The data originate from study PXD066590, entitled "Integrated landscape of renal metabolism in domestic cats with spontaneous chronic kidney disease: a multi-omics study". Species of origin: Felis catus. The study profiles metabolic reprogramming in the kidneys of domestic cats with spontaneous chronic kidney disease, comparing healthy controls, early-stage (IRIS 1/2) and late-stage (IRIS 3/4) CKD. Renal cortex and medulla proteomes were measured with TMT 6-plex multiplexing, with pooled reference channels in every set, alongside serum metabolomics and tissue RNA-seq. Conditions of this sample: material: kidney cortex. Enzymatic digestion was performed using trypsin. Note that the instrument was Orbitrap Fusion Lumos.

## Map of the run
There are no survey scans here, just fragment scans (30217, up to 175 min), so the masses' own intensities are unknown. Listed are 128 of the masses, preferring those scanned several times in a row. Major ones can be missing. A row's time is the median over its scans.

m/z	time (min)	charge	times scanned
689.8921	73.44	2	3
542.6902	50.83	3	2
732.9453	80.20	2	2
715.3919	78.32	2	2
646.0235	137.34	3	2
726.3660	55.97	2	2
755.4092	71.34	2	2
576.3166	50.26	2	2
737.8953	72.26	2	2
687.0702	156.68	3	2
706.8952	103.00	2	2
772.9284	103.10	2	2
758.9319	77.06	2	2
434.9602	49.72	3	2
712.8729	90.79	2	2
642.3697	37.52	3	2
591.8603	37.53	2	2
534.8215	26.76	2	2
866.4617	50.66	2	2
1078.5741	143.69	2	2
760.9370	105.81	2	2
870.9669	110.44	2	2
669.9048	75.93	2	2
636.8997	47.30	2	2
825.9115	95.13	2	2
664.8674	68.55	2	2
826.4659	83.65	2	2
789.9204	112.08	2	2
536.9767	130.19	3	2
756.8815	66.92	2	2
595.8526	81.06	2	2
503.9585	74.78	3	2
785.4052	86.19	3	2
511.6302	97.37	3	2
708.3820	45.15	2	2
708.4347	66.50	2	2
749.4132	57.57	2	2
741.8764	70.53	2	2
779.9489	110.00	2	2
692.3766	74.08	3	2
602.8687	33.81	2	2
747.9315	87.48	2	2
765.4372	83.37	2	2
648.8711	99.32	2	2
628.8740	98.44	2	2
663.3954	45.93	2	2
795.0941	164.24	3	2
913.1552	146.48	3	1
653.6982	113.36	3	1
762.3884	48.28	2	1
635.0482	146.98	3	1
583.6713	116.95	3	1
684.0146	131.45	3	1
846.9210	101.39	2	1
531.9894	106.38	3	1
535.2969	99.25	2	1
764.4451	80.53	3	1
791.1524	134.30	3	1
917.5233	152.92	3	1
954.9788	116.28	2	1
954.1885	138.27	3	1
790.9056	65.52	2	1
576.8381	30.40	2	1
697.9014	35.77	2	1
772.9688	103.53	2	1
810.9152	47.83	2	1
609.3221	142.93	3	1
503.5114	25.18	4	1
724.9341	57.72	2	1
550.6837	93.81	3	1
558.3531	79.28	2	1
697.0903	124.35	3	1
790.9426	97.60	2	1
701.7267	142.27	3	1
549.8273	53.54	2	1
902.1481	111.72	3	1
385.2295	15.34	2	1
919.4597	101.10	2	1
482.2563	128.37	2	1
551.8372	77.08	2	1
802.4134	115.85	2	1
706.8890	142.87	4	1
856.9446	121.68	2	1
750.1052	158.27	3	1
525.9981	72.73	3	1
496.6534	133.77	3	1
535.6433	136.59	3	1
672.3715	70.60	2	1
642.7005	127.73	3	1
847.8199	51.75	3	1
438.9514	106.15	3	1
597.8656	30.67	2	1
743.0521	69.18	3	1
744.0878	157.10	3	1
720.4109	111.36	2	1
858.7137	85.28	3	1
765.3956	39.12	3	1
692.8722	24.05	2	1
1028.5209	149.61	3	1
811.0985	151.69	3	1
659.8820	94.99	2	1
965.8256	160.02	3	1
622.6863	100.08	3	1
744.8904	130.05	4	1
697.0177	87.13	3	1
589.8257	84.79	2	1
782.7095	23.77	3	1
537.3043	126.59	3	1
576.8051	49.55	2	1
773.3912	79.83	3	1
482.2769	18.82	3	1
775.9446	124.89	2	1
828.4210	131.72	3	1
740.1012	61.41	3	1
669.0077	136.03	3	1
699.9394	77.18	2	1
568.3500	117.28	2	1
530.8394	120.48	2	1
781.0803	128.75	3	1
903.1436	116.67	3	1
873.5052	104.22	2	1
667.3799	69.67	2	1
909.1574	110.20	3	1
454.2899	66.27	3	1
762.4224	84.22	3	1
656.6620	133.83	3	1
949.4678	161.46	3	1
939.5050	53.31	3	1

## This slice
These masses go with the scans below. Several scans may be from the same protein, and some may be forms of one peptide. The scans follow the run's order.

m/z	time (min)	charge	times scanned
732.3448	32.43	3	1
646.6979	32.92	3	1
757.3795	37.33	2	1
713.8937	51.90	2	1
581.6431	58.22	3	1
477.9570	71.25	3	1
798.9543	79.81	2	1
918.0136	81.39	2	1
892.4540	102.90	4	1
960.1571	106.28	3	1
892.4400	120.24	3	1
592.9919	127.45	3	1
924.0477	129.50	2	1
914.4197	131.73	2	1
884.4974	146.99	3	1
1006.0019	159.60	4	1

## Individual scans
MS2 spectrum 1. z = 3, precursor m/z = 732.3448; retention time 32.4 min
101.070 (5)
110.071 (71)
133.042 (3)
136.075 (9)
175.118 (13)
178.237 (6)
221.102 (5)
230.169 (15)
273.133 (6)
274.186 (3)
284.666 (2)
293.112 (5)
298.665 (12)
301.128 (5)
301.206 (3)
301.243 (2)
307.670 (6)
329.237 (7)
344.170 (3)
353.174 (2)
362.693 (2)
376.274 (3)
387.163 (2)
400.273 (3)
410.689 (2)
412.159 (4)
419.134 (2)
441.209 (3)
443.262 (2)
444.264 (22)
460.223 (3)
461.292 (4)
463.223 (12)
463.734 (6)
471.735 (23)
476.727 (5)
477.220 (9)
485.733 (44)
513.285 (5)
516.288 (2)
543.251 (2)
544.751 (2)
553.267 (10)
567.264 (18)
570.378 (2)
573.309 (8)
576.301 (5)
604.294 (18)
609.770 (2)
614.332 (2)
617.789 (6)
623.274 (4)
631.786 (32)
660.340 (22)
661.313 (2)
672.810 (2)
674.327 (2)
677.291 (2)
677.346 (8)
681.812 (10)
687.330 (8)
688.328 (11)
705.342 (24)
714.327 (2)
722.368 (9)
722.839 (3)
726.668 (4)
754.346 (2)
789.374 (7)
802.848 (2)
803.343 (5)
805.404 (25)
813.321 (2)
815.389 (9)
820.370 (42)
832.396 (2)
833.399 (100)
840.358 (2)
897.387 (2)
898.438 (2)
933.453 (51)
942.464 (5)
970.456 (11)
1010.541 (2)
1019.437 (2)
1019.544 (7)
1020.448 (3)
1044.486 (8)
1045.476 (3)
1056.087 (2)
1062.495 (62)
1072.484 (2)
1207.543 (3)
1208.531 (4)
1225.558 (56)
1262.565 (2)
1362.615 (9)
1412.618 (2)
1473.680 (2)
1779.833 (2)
Labelled peaks: y1 +R (175.118), y2 +V (274.186), y4 +NQ (516.288), y5 +G (573.309), y6 +S (660.340), y7 +C[+57.0215] (820.370), y7 2+ (410.689), y8 +L (933.453), y9 +E (1062.495), y10 +Y (1225.558), y11 +H (1362.615), y11 2+ (681.812), b1 +[+229.1629]-V (329.237), b2 +D (444.264), b3 +C[+57.0215] (604.294), b4 +T (705.342), b5 +Q (833.399), b6 +H (970.456), b6 2+ (485.733), b7 2+ +Y (567.264), b8 +E (1262.565), b8 2+ (631.786), b9 2+ +L (688.328), b13 2+ (897.387), y7-NH3 (803.343), y9-H2O (1044.486), y9-NH3 (1045.476), y10-H2O (1207.543), y10-NH3 (1208.531), y11-H2O 2+ (672.810), b4-H2O (687.330), b5-H2O (815.389), b6-H2O 2+ (476.727), b6-NH3 2+ (477.220), b8-NH3 2+ (623.274), b11-H2O 2+ (802.848), a1 (301.243), a3 (576.301), a4 (677.346), a5 (805.404), a6 (942.464), parent-NH3 3+ (726.668), HY-CO internal (273.133), YE internal (293.112), HY internal (301.128), SGNQ internal (387.163), C[+57.0215]SGN internal (419.134), HYEL internal (543.251), imm. Q (101.070), imm. H (110.071), imm. C(cam) (133.042), imm. Y (136.075), tag ion (230.169)
Best match: [+229.1629]-VDC[+57.0215]TQHYELC[+57.0215]SGNQVR, 99%

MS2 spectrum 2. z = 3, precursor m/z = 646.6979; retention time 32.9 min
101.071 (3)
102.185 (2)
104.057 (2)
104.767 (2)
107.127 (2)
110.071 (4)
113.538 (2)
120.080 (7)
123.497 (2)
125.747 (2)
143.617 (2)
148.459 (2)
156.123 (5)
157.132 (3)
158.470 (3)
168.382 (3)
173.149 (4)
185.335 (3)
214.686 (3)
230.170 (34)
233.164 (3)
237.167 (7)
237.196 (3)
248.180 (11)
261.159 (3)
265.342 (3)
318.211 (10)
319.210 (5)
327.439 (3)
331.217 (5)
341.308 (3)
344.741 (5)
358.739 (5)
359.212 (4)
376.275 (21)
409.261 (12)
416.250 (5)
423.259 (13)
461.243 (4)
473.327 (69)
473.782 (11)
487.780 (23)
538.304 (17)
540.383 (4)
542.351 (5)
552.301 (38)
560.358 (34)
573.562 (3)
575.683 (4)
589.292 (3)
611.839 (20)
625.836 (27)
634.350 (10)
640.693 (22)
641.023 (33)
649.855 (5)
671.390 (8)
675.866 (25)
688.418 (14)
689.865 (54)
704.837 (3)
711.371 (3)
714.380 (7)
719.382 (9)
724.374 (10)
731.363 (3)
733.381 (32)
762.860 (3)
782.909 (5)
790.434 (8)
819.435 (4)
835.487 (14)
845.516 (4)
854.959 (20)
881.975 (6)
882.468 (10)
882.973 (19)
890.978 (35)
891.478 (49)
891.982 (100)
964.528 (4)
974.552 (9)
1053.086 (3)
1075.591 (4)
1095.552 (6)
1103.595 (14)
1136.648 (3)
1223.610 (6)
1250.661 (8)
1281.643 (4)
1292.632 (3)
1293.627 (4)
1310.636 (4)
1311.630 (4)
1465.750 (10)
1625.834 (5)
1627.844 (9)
Labelled peaks: y1 +K[+229.1629] (376.275), y2 +P (473.327), y2 2+ (237.167), y3 +S (560.358), b10 2+ (689.865), b11 +S (1465.750), b11 2+ (733.381), y3-H2O (542.351), b11-H2O 2+ (724.374), parent-H2O 3+ (640.693), parent-NH3 3+ (641.023), imm. F (120.080), tag ion (230.170)
Best match: [+229.1629]-FRLDRGDTTSSPK[+229.1629], 85%

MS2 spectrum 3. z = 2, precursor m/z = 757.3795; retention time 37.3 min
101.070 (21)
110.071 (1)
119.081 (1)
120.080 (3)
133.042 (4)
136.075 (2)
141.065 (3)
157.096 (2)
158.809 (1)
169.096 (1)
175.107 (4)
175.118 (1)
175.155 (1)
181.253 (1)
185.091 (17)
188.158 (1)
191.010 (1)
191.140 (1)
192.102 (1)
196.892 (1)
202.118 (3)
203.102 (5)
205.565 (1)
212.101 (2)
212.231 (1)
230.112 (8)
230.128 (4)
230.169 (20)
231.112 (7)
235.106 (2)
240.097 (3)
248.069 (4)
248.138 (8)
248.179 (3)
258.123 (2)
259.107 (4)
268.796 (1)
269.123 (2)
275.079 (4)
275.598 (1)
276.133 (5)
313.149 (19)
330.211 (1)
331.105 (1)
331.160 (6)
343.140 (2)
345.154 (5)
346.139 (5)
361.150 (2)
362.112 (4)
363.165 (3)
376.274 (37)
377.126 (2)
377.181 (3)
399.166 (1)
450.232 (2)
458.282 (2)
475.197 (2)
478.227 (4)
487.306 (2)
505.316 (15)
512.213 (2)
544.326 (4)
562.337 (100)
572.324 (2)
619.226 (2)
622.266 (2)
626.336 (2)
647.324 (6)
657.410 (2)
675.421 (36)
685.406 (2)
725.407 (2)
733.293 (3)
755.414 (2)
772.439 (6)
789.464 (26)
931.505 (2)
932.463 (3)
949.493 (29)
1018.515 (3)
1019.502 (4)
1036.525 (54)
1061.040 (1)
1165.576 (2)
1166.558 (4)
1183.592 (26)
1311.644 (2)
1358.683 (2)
Labelled peaks: y1 +K[+229.1629] (376.274), y2 +E (505.316), y3 +G (562.337), y4 +L (675.421), y5 +N (789.464), y6 +C[+57.0215] (949.493), y7 +S (1036.525), y8 +F (1183.592), y9 +Q (1311.644), b2 +TT (203.102), b3 +Q (331.160), b4 +F (478.227), y2-H2O (487.306), y3-H2O (544.326), y4-H2O (657.410), y5-NH3 (772.439), y6-NH3 (932.463), y7-H2O (1018.515), y7-NH3 (1019.502), y8-H2O (1165.576), y8-NH3 (1166.558), y9-H2O 2+ (647.324), b2-H2O (185.091), b3-H2O (313.149), a2 (175.107), a4 (450.232), TQ-CO internal (202.118), TQ-H2O internal (212.101), TQ internal (230.112), FS internal (235.106), SC[+57.0215] internal (248.069), QF-CO internal (248.138), C[+57.0215]N internal (275.079), QF internal (276.133), QFS-H2O internal (345.154), SC[+57.0215]N internal (362.112), QFS internal (363.165), TQF internal (377.181), SC[+57.0215]NL internal (475.197), imm. Q (101.070), imm. F (120.080), imm. C(cam) (133.042), tag ion (230.169)
Best match: TTQFSC[+57.0215]NLGEK[+229.1629], 99%

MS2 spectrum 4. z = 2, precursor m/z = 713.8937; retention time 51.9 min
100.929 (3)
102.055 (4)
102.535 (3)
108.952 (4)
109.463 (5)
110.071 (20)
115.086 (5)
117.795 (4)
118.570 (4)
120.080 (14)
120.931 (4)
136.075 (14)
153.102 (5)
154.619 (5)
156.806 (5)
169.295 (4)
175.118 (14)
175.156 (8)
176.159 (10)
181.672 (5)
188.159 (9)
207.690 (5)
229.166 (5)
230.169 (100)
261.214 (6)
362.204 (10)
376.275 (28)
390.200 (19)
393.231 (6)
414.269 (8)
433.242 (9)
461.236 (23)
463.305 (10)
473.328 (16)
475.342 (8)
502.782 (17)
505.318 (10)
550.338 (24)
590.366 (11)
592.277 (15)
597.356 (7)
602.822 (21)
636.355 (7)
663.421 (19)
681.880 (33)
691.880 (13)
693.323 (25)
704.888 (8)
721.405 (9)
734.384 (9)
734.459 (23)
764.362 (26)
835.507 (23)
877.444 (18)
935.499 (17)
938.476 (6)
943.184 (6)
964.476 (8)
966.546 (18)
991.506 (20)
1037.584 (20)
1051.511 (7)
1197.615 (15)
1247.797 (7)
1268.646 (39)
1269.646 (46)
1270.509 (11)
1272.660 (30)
Labelled peaks: y1 +K[+229.1629] (376.275), y2 +S (463.305), y3 +S (550.338), y4 +L (663.421), y5 +A (734.459), y6 +T (835.507), y7 +M (966.546), y8 +A (1037.584), b1 +[+229.1629]-C[+57.0215] (390.200), b2 +A (461.236), b3 +M (592.277), b4 +T (693.323), b5 +A (764.362), b6 +L (877.444), b7 +S (964.476), b8 +S (1051.511), a1 (362.204), a2 (433.242), parent-H2O 2+ (704.888), tag ion (230.169)
Best match: [+229.1629]-C[+57.0215]AMTALSSK[+229.1629], 99%

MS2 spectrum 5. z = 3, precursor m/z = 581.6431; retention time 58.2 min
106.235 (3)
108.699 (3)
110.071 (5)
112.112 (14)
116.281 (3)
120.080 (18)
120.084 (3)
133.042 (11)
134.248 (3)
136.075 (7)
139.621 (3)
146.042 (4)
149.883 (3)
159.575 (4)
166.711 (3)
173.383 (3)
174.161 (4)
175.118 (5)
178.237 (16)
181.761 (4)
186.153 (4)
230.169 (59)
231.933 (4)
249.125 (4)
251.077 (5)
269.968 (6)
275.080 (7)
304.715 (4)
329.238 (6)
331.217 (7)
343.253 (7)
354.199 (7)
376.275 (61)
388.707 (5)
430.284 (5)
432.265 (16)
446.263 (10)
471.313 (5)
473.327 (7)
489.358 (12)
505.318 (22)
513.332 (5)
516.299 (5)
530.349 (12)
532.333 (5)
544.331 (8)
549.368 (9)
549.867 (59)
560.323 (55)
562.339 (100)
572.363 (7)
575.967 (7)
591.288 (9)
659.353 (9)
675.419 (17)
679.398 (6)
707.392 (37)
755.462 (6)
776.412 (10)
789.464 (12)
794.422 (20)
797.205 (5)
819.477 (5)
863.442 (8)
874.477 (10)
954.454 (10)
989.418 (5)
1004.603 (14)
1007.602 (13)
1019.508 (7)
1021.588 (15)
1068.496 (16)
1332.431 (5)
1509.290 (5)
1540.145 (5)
Compared with scan 3, this peptide measures about 229.16 Da heavier. Shared peaks include scan 3's y1, y2, y3, y4 and y5. Moved by the same mass: scan 3's b2 to 432.265, b3 to 560.323, b4 to 707.392.
Labelled peaks: y1 +K[+229.1629] (376.275), y2 +E (505.318), y3 +G (562.339), y4 +L (675.419), y5 +N (789.464), b1 +[+229.1629]-T (331.217), b2 +T (432.265), b3 +Q (560.323), b4 +F (707.392), b5 +S (794.422), b6 +C[+57.0215] (954.454), b7 +N (1068.496), y3-H2O (544.331), y7-NH3 (1019.508), b5-H2O (776.412), a3 (532.333), a4 (679.398), parent-NH3 3+ (575.967), C[+57.0215]N internal (275.080), imm. F (120.080), imm. C(cam) (133.042), tag ion (230.169)
Best match: [+229.1629]-TTQFSC[+57.0215]NLGEK[+229.1629], 99%

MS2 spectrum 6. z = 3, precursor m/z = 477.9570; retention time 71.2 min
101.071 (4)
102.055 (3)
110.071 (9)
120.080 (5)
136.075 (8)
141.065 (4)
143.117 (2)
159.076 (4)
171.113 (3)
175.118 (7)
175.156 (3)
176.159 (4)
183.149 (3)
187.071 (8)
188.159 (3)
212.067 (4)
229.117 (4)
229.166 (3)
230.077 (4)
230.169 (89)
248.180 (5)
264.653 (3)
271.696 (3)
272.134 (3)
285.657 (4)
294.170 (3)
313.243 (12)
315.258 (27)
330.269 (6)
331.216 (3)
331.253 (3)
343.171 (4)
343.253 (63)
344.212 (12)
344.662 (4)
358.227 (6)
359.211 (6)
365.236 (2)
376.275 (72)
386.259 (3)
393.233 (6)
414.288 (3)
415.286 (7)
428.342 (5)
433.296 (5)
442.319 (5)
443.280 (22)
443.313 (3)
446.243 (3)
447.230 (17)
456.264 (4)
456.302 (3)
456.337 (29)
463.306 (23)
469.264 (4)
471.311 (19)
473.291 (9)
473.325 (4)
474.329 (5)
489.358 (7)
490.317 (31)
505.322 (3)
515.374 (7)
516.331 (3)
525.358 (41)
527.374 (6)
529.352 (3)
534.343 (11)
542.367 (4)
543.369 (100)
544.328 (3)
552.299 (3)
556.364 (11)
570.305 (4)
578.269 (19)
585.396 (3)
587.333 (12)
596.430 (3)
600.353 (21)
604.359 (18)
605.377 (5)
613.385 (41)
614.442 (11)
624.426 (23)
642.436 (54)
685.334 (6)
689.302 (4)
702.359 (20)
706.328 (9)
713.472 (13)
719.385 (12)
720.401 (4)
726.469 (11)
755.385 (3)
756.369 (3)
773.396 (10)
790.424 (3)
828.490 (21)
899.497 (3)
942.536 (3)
Labelled peaks: y1 +K[+229.1629] (376.275), y2 +N (490.317), y3 +N (604.359), y4 +D (719.385), y5 +A (790.424), b1 +[+229.1629]-I (343.253), b2 +L (456.337), b3 +S (543.369), b4 +V (642.436), b5 +A (713.472), b7 +DN (942.536), y2-NH3 (473.291), y3-NH3 (587.333), y3-NH3 2+ (294.170), y4-NH3 (702.359), y5-NH3 (773.396), b3-H2O (525.358), b4-H2O (624.426), a1 (315.258), a2 (428.342), a3 (515.374), a4 (614.442), VA-CO internal (143.117), AD-CO internal (159.076), VA internal (171.113), AD internal (187.071), DN internal (230.077), tag ion (230.169)
Best match: [+229.1629]-ILSVADNNK[+229.1629], 99%
Another precursor seems to contribute: [+229.1629]-NVIGLQMGTNR (3+, m/z 477.94): y1 (175.118), b2 (443.280), y4 (447.230), b3 (556.364), y5 (578.269), b4 (613.385), y6 (706.328), b5 (726.469)

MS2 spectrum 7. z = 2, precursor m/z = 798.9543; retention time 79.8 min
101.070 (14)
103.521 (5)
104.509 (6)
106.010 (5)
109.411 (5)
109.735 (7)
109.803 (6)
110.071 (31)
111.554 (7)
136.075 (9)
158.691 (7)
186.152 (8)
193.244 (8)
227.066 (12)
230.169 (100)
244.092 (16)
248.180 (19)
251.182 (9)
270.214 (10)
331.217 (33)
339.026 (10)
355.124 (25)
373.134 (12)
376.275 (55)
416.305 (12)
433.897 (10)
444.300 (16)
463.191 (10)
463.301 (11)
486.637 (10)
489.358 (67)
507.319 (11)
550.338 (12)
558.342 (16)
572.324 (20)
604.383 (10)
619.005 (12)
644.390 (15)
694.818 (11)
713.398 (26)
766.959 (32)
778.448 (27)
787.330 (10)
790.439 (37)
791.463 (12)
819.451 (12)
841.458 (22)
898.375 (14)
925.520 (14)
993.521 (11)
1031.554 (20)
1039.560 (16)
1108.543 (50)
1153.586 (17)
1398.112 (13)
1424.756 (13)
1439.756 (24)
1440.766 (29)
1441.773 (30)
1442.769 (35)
Labelled peaks: y1 +K[+229.1629] (376.275), y2 +I (489.358), y3 +D (604.383), y5 +SS (778.448), y6 +F (925.520), y7 +N (1039.560), b1 +[+229.1629]-T (331.217), b2 +I (444.300), b3 +N (558.342), b5 +NF (819.451), b7 +SS (993.521), b8 +D (1108.543), a2 (416.305), a5 (791.463), parent-NH3 2+ (790.439), NNFS internal (463.191), tag ion (230.169)
Best match: [+229.1629]-TINNFSSDIK[+229.1629], 99%

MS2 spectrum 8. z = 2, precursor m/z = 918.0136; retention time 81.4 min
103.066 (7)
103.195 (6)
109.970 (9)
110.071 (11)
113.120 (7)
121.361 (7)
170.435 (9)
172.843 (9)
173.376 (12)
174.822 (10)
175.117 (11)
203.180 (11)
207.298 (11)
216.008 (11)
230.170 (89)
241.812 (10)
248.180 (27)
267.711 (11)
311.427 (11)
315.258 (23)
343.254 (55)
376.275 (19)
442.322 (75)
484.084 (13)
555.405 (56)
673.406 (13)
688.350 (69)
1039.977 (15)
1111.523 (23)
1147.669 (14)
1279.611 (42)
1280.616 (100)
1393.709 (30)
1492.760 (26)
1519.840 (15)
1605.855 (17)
Labelled peaks: y1 +R (175.117), y6 (688.350), y10 (1111.523), y12 +PA (1279.611), b1 +[+229.1629]-I (343.254), b2 +V (442.322), b3 +L (555.405), a1 (315.258), imm. H (110.071), tag ion (230.170), y12 isotope (1280.616)
Best match: [+229.1629]-IVLPAPNPDHVGGYR at M+1, 90%

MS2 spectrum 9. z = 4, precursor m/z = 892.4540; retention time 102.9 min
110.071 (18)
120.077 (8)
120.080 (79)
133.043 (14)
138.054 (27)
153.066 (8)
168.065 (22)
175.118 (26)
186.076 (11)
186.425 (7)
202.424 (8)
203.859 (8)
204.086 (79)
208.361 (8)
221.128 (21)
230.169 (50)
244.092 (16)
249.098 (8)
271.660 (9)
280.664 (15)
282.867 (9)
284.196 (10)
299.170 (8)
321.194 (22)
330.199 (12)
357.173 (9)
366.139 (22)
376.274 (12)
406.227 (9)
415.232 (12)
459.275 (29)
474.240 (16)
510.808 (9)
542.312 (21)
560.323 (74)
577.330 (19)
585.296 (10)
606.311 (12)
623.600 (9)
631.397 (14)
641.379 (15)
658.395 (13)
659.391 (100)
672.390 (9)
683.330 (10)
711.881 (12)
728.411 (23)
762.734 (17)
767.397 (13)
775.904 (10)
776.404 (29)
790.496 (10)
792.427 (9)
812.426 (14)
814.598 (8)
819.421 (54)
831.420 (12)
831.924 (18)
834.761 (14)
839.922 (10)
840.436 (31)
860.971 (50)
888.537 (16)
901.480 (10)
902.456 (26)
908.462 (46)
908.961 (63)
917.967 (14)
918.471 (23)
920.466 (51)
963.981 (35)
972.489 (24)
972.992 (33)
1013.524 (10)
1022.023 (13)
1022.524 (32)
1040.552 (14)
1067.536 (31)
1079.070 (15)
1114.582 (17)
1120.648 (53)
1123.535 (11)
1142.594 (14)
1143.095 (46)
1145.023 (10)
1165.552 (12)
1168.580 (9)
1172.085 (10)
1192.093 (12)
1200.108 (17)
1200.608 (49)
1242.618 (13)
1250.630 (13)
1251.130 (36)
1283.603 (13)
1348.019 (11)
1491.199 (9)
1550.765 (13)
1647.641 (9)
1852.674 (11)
Labelled peaks: y1 +R (175.118), y5 (577.330), y8 +GK[+229.1629]E (1120.648), y11 2+ +EWD (775.904), y13 2+ +HQ (908.462), y14 2+ +Q (972.489), y15 2+ +V (1022.023), y18 2+ +GAL (1142.594), y19 2+ +N[+0.9840] (1200.108), y20 2+ +T (1250.630), b2 +[+229.1629]-TQ (459.275), b3 +T (560.323), b4 +V (659.391), b5 +C[+57.0215] (819.421), b6 +T (920.466), b7 +F (1067.536), b8 +T (1168.580), b9 +N[+0.9840] (1283.603), y12-NH3 2+ (831.420), y14-NH3 2+ (963.981), b3-H2O (542.312), b4-H2O (641.379), b6-H2O (902.456), a4 (631.397), N[+0.9840]GA internal (244.092), ALV internal (284.196), N[+0.9840]GAL internal (357.173), imm. H (110.071), imm. F (120.080), imm. C(cam) (133.043), tag ion (230.169), y12-NH3 2+ isotope (831.924), y13 2+ isotope (908.961), y14 2+ isotope (972.992), y15 2+ isotope (1022.524), y20 2+ isotope (1251.130)
Best match: [+229.1629]-TQTVC[+57.0215]TFTN[+0.9840]GALVQHQEWDGK[+229.1629]ESTITR, 98%

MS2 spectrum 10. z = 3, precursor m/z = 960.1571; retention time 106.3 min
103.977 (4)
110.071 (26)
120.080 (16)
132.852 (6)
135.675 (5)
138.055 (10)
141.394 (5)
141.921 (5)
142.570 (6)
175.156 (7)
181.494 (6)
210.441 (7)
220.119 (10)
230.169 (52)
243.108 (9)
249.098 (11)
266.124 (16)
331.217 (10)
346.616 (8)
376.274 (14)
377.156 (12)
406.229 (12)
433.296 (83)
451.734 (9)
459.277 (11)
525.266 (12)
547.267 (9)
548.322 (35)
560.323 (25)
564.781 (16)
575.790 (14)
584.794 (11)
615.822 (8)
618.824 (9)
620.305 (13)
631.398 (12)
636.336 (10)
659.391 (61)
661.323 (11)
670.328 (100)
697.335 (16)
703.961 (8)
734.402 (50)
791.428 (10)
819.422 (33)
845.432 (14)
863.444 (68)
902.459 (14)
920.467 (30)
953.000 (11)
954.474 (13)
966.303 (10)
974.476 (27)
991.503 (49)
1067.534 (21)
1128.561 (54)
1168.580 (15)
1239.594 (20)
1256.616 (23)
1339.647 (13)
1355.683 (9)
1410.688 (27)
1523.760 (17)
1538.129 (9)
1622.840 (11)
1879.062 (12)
Against scan 9, the neutral mass is about 688.34 Da lighter. The peaks in common include scan 9's b2, b3, b4, b5, b6, b7 and b8.
Labelled peaks: y1 +K[+229.1629] (376.274), y2 +G (433.296), y3 +D (548.322), y4 +W (734.402), y5 +E (863.444), y6 +Q (991.503), y7 +H (1128.561), y7 2+ (564.781), y8 +Q (1256.616), y9 +V (1355.683), b1 +[+229.1629]-T (331.217), b2 +Q (459.277), b3 +T (560.323), b4 +V (659.391), b5 +C[+57.0215] (819.422), b6 +T (920.467), b7 +F (1067.534), b8 +T (1168.580), b10 +NG (1339.647), b11 +A (1410.688), b12 +L (1523.760), b13 +V (1622.840), y5-H2O (845.432), y6-NH3 (974.476), y8-NH3 (1239.594), y8-NH3 2+ (620.305), b6-H2O (902.459), a4 (631.398), a5 (791.428), parent-NH3 3+ (954.474), NGA internal (243.108), QH internal (266.124), imm. H (110.071), imm. F (120.080), tag ion (230.169)
Best match: [+229.1629]-TQTVC[+57.0215]TFTNGALVQHQEWDGK[+229.1629], 99%

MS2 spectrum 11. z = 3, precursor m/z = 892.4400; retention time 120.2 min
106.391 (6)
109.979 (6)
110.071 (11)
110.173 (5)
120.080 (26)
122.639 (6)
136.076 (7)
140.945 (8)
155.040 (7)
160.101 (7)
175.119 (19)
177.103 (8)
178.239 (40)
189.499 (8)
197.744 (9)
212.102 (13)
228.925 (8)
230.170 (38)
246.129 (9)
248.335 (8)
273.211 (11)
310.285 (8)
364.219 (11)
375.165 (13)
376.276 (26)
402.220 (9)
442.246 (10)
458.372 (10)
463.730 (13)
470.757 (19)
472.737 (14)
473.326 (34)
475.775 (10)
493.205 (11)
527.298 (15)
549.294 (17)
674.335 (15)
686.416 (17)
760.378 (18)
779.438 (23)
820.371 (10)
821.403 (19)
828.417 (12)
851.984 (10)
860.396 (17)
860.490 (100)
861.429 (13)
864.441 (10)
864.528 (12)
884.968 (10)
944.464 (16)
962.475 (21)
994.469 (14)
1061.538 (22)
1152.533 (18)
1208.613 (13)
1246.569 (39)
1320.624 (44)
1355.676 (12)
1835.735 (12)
Labelled peaks: y1 +R (175.119), y10 (994.469), y12 +GT (1152.533), y14 +PA (1320.624), b4 (760.378), b5 +T (861.429), b6 +T (962.475), b7 +V (1061.538), b8 +F (1208.613), b9 +F (1355.676), b6-H2O (944.464), imm. H (110.071), imm. F (120.080), tag ion (230.170)
Best match: [+229.1629]-WTQDTTVFFPAGTEAAAHGAPDR, 90%

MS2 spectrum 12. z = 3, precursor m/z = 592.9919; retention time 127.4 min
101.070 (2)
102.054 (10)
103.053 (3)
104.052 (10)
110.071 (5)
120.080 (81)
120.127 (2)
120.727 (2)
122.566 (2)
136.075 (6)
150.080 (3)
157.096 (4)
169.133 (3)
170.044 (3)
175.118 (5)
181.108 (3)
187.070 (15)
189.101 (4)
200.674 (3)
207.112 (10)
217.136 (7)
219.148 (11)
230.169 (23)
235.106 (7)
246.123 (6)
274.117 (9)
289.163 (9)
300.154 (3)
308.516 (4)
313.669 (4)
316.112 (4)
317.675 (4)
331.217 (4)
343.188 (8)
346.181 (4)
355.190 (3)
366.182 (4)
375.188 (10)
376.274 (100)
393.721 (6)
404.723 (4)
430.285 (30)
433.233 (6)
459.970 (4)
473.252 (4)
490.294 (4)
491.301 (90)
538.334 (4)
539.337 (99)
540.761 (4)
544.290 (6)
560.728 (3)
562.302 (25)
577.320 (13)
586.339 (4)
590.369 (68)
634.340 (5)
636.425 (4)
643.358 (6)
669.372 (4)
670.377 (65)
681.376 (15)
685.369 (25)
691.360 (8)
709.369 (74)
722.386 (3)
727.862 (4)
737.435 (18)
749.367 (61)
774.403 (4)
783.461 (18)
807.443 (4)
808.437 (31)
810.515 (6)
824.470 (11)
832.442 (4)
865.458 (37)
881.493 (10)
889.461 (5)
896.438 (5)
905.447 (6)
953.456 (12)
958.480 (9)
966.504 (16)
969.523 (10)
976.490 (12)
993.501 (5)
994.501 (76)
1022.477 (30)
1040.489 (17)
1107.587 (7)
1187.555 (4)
Labelled peaks: y1 +K[+229.1629] (376.274), y2 +Y (539.337), y3 +M (670.377), y4 +L (783.461), y6 +GE (969.523), b4 (562.302), b5 +F (709.369), b6 +V (808.437), b7 +G (865.458), b8 +E (994.501), b9 +L (1107.587), b4-H2O (544.290), b5-H2O (691.360), b8-H2O (976.490), a5 (681.376), a8 (966.504), VG internal (157.096), GE internal (187.070), SF-CO internal (207.112), SF internal (235.106), GEL internal (300.154), imm. E (102.054), imm. M (104.052), imm. F (120.080), imm. Y (136.075), tag ion (230.169)
Best match: [+229.1629]-STGSFVGELMYK[+229.1629], 98%

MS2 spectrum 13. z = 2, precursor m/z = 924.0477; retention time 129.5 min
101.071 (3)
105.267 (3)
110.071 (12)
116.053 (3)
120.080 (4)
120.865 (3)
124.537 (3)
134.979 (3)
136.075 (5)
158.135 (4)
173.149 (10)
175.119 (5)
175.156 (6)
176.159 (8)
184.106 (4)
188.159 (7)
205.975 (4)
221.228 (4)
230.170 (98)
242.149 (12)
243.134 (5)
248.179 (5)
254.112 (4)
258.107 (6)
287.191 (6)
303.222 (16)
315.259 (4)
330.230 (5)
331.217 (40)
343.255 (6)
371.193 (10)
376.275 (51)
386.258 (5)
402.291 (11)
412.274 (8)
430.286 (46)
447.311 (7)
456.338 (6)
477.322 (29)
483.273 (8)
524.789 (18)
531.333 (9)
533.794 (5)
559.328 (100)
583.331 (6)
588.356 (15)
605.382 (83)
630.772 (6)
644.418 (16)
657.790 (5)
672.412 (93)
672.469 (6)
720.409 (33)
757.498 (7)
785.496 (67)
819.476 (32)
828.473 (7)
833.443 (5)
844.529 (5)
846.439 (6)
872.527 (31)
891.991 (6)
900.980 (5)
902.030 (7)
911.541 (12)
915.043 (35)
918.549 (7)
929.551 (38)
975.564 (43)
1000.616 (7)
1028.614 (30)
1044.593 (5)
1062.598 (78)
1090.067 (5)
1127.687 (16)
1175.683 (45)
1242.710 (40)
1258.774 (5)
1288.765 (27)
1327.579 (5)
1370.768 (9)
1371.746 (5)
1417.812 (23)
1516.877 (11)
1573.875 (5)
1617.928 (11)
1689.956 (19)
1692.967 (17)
Labelled peaks: y1 +K[+229.1629] (376.275), y2 +T (477.322), y3 +Q (605.382), y4 +D (720.409), y5 +V (819.476), y6 +V (918.549), y7 +G (975.564), y8 +S (1062.598), y9 +L (1175.683), y10 +L (1288.765), y11 +E (1417.812), y12 +V (1516.877), b1 +[+229.1629]-T (331.217), b2 +V (430.286), b3 +E (559.328), b4 +L (672.412), b5 +L (785.496), b6 +S (872.527), b7 +G (929.551), b8 +V (1028.614), b9 +V (1127.687), b10 +D (1242.710), b11 +Q (1370.768), y8-H2O (1044.593), b2-H2O (412.274), b7-H2O (911.541), a1 (303.222), a2 (402.291), a3 (531.333), a4 (644.418), a5 (757.498), a6 (844.529), a8 (1000.616), parent-H2O 2+ (915.043), EL internal (243.134), GVVD internal (371.193), imm. Q (101.071), tag ion (230.170)
Best match: [+229.1629]-TVELLSGVVDQTK[+229.1629], 99%

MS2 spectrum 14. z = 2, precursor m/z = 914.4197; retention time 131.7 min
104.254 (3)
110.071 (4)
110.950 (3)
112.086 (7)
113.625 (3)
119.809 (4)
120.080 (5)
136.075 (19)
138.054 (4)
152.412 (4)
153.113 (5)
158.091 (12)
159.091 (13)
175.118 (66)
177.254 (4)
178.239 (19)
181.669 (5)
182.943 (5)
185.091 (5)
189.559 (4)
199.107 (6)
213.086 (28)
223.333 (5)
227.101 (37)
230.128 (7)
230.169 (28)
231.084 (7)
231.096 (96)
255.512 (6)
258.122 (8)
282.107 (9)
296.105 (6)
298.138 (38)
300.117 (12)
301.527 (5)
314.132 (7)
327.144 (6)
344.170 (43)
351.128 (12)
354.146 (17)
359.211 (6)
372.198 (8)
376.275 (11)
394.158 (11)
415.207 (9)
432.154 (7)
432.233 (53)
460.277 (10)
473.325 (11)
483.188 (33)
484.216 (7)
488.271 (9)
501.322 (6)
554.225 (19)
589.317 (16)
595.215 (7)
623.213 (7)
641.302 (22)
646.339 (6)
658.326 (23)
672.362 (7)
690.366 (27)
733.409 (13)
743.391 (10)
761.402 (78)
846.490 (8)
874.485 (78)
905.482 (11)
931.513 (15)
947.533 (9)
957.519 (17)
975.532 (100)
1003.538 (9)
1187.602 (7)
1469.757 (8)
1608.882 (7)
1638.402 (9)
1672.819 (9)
Labelled peaks: y2 +PD (231.096), y3 +Y (394.158), b2 +[+229.1629]-MV (460.277), b3 +E (589.317), b4 +T (690.366), b5 +A (761.402), b6 +L (874.485), b7 +T (975.532), b9 +PD (1187.602), y2-H2O (213.086), y5-H2O (623.213), b5-H2O (743.391), b7-H2O (957.519), a5 (733.409), a6 (846.490), a7 (947.533), PDS-H2O internal (282.107), PDS internal (300.117), TPD internal (314.132), imm. Y (136.075), tag ion (230.169)
Best match: [+229.1629]-MVETALTPDSC[+57.0215]YPD, 99%

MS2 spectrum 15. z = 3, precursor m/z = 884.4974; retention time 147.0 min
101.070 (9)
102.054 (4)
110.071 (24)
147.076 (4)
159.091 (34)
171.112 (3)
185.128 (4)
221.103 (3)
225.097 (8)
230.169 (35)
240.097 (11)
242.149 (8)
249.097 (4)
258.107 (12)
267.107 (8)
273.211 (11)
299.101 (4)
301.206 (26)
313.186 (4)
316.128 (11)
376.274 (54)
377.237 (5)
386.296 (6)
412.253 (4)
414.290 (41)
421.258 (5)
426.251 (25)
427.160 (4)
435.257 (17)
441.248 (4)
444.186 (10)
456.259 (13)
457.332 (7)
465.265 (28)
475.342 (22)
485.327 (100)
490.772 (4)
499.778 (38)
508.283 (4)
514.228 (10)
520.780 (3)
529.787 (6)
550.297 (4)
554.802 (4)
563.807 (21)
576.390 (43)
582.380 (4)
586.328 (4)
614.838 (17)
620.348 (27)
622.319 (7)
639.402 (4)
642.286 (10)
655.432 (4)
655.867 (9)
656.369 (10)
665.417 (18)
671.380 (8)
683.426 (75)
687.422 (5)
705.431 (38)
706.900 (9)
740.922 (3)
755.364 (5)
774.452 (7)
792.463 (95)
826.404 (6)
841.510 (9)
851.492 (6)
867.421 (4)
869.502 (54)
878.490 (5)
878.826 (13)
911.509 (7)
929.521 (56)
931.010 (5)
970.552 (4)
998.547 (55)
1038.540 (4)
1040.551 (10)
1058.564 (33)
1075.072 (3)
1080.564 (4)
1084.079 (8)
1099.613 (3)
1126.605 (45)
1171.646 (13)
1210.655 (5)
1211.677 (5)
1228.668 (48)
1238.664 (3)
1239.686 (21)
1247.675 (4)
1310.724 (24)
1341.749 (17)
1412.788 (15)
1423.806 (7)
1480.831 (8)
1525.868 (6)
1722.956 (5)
Labelled peaks: y1 +K[+229.1629] (376.274), y2 +V (475.342), y3 +T (576.390), y4 +E (705.431), y5 +S (792.463), y6 +H (929.521), y6 2+ (465.265), y7 +E (1058.564), y7 2+ (529.787), y8 +L (1171.646), y8 2+ (586.328), y9 +G (1228.668), y9 2+ (614.838), y10 +L (1341.749), y10 2+ (671.380), y11 +A (1412.788), y11 2+ (706.900), y12 +L (1525.868), y17 2+ (1084.079), b1 +[+229.1629]-A (301.206), b2 +L (414.290), b3 +A (485.327), b4 +P (582.380), b5 +T (683.426), b6 +W (869.502), b7 +E (998.547), b8 +Q (1126.605), b9 +L (1239.686), b10 +A (1310.724), b11 +L (1423.806), b12 +G (1480.831), b14 +LE (1722.956), b17 2+ +HSE (1038.540), y4-H2O (687.422), y5-H2O (774.452), y6-H2O (911.509), y6-H2O 2+ (456.259), y7-H2O (1040.551), y7-H2O 2+ (520.780), y9-H2O (1210.655), y17-H2O 2+ (1075.072), b5-H2O (665.417), b6-H2O (851.492), b18-NH3 2+ (1080.564), a1 (273.211), a2 (386.296), a3 (457.332), a5 (655.432), a6 (841.510), a7 (970.552), parent-H2O 3+ (878.490), parent-NH3 3+ (878.826), LG internal (171.112), LA internal (185.128), HS internal (225.097), EQ-H2O internal (240.097), QL internal (242.149), EH-H2O internal (249.097), EQ internal (258.107), EH internal (267.107), QLA internal (313.186), WE internal (316.128), WEQ internal (444.186), PTWE internal (514.228), PTWEQ internal (642.286), PTWEQL internal (755.364), imm. Q (101.070), imm. E (102.054), imm. H (110.071), imm. W (159.091), tag ion (230.169)
Best match: [+229.1629]-ALAPTWEQLALGLEHSETVK[+229.1629], 99%

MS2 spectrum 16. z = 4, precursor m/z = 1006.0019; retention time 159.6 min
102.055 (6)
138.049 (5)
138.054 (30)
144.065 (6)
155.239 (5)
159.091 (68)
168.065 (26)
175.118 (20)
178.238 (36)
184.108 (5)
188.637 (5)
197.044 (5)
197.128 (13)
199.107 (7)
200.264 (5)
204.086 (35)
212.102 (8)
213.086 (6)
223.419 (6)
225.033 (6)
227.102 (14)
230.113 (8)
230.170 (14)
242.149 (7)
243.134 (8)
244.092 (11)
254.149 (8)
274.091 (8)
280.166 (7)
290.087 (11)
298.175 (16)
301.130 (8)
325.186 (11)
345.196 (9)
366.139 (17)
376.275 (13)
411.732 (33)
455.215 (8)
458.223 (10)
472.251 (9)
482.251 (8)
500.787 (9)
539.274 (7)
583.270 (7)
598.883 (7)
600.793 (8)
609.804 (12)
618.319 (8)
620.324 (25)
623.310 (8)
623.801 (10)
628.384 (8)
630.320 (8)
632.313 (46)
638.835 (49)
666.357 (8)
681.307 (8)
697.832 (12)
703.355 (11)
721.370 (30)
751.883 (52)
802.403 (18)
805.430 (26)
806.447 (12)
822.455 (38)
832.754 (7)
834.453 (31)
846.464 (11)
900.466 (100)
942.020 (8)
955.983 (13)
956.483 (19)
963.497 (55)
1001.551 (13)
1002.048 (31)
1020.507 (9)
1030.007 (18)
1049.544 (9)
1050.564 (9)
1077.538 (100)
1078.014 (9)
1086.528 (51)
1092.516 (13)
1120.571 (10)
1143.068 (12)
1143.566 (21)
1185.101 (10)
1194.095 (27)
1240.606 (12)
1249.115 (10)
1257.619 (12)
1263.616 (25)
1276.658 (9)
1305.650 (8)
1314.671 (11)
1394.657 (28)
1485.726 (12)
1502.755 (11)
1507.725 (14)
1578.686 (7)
Labelled peaks: y1 +R (175.118), y4 +APE (472.251), y7 +PPR (822.455), y7 2+ (411.732), y9 +VE (1050.564), y11 +PE (1276.658), y11 2+ (638.835), y12 2+ +E (703.355), y13 +P (1502.755), y13 2+ (751.883), y14 2+ +T (802.403), y16 2+ +PV (900.466), y19 2+ +NEE (1086.528), y20 2+ +L (1143.068), y22 2+ +QT (1257.619), b1 +[+229.1629]-D (345.196), b3 +FQ (620.324), b4 +T (721.370), b5 +L (834.453), b6 +E (963.497), b7 +N (1077.538), b8 +W (1263.616), b9 +M (1394.657), y7-NH3 (805.430), y11-NH3 2+ (630.320), y13-NH3 (1485.726), y17-H2O 2+ (955.983), y18-H2O 2+ (1020.507), y19-NH3 2+ (1078.014), y22-NH3 2+ (1249.115), y23-NH3 2+ (1305.650), a7 (1049.544), PV internal (197.128), TP internal (199.107), QT-H2O internal (212.102), EP internal (227.102), QT internal (230.113), LQ internal (242.149), LE internal (243.134), EN internal (244.092), PVT-H2O internal (280.166), PVT internal (298.175), NW internal (301.130), EEPV internal (455.215), TLEN internal (458.223), PEPEVE internal (681.307), imm. E (102.055), imm. W (159.091), tag ion (230.170), y17-H2O 2+ isotope (956.483), y20 2+ isotope (1143.566)
Best match: [+229.1629]-DFQTLENWMLQTLNEEPVTPEPEVEPPRAPER, 99%

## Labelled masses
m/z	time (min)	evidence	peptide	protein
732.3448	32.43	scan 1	[+229.1629]-VDC[+57.0215]TQHYELC[+57.0215]SGNQVR	TXNDC5
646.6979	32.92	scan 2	[+229.1629]-FRLDRGDTTSSPK[+229.1629]	SYNM
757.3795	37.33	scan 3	TTQFSC[+57.0215]NLGEK[+229.1629]	Fatty acid binding protein 5 (A0ABI7W789)
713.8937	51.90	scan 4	[+229.1629]-C[+57.0215]AMTALSSK[+229.1629]	CCT7
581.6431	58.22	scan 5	[+229.1629]-TTQFSC[+57.0215]NLGEK[+229.1629]	Fatty acid binding protein 5 (A0ABI7W789)
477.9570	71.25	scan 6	[+229.1629]-ILSVADNNK[+229.1629]	PLS1
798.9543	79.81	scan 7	[+229.1629]-TINNFSSDIK[+229.1629]	PLS1
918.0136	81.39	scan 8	[+229.1629]-IVLPAPNPDHVGGYR at M+1	SLC25A13
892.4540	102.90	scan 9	[+229.1629]-TQTVC[+57.0215]TFTN[+0.9840]GALVQHQEWDGK[+229.1629]ESTITR	Fatty acid binding protein 5 (A0ABI7W789)
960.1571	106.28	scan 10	[+229.1629]-TQTVC[+57.0215]TFTNGALVQHQEWDGK[+229.1629]	Fatty acid binding protein 5 (A0ABI7W789)
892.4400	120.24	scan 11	[+229.1629]-WTQDTTVFFPAGTEAAAHGAPDR	SYNM
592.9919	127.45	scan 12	[+229.1629]-STGSFVGELMYK[+229.1629]	SLC25A13
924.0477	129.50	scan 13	[+229.1629]-TVELLSGVVDQTK[+229.1629]	SLC25A13
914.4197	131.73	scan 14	[+229.1629]-MVETALTPDSC[+57.0215]YPD	AK6
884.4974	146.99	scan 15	[+229.1629]-ALAPTWEQLALGLEHSETVK[+229.1629]	TXNDC5
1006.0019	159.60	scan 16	[+229.1629]-DFQTLENWMLQTLNEEPVTPEPEVEPPRAPER	TXNDC5

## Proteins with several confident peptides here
- Scans 1, 15 and 16: 3 peptides of protein disulfide-isomerase (TXNDC5, A0ABI7XHH0). These scans cover residues 159-190, 225-244 and 248-263 of its 434 residues.
- Scans 2 and 11: 2 peptides of IF rod domain-containing protein (SYNM, A0ABI7WH75). These scans cover residues 621-633 and 1166-1188 of its 1266 residues.
- Scans 3, 5, 9 and 10: 3 peptides of Fatty acid binding protein 5 (A0ABI7W789). These scans cover residues 257-267 and 278-304 of its 330 residues.
- Scans 6 and 7: 2 peptides of Plastin 1 (PLS1, A0ABI7YV17). These scans cover residues 152-160 and 380-389 of its 723 residues.
- Scans 8, 12 and 13: 3 peptides of EF-hand domain-containing protein (SLC25A13, A0ABI7WB65). These scans cover residues 73-85, 377-388 and 643-657 of its 691 residues.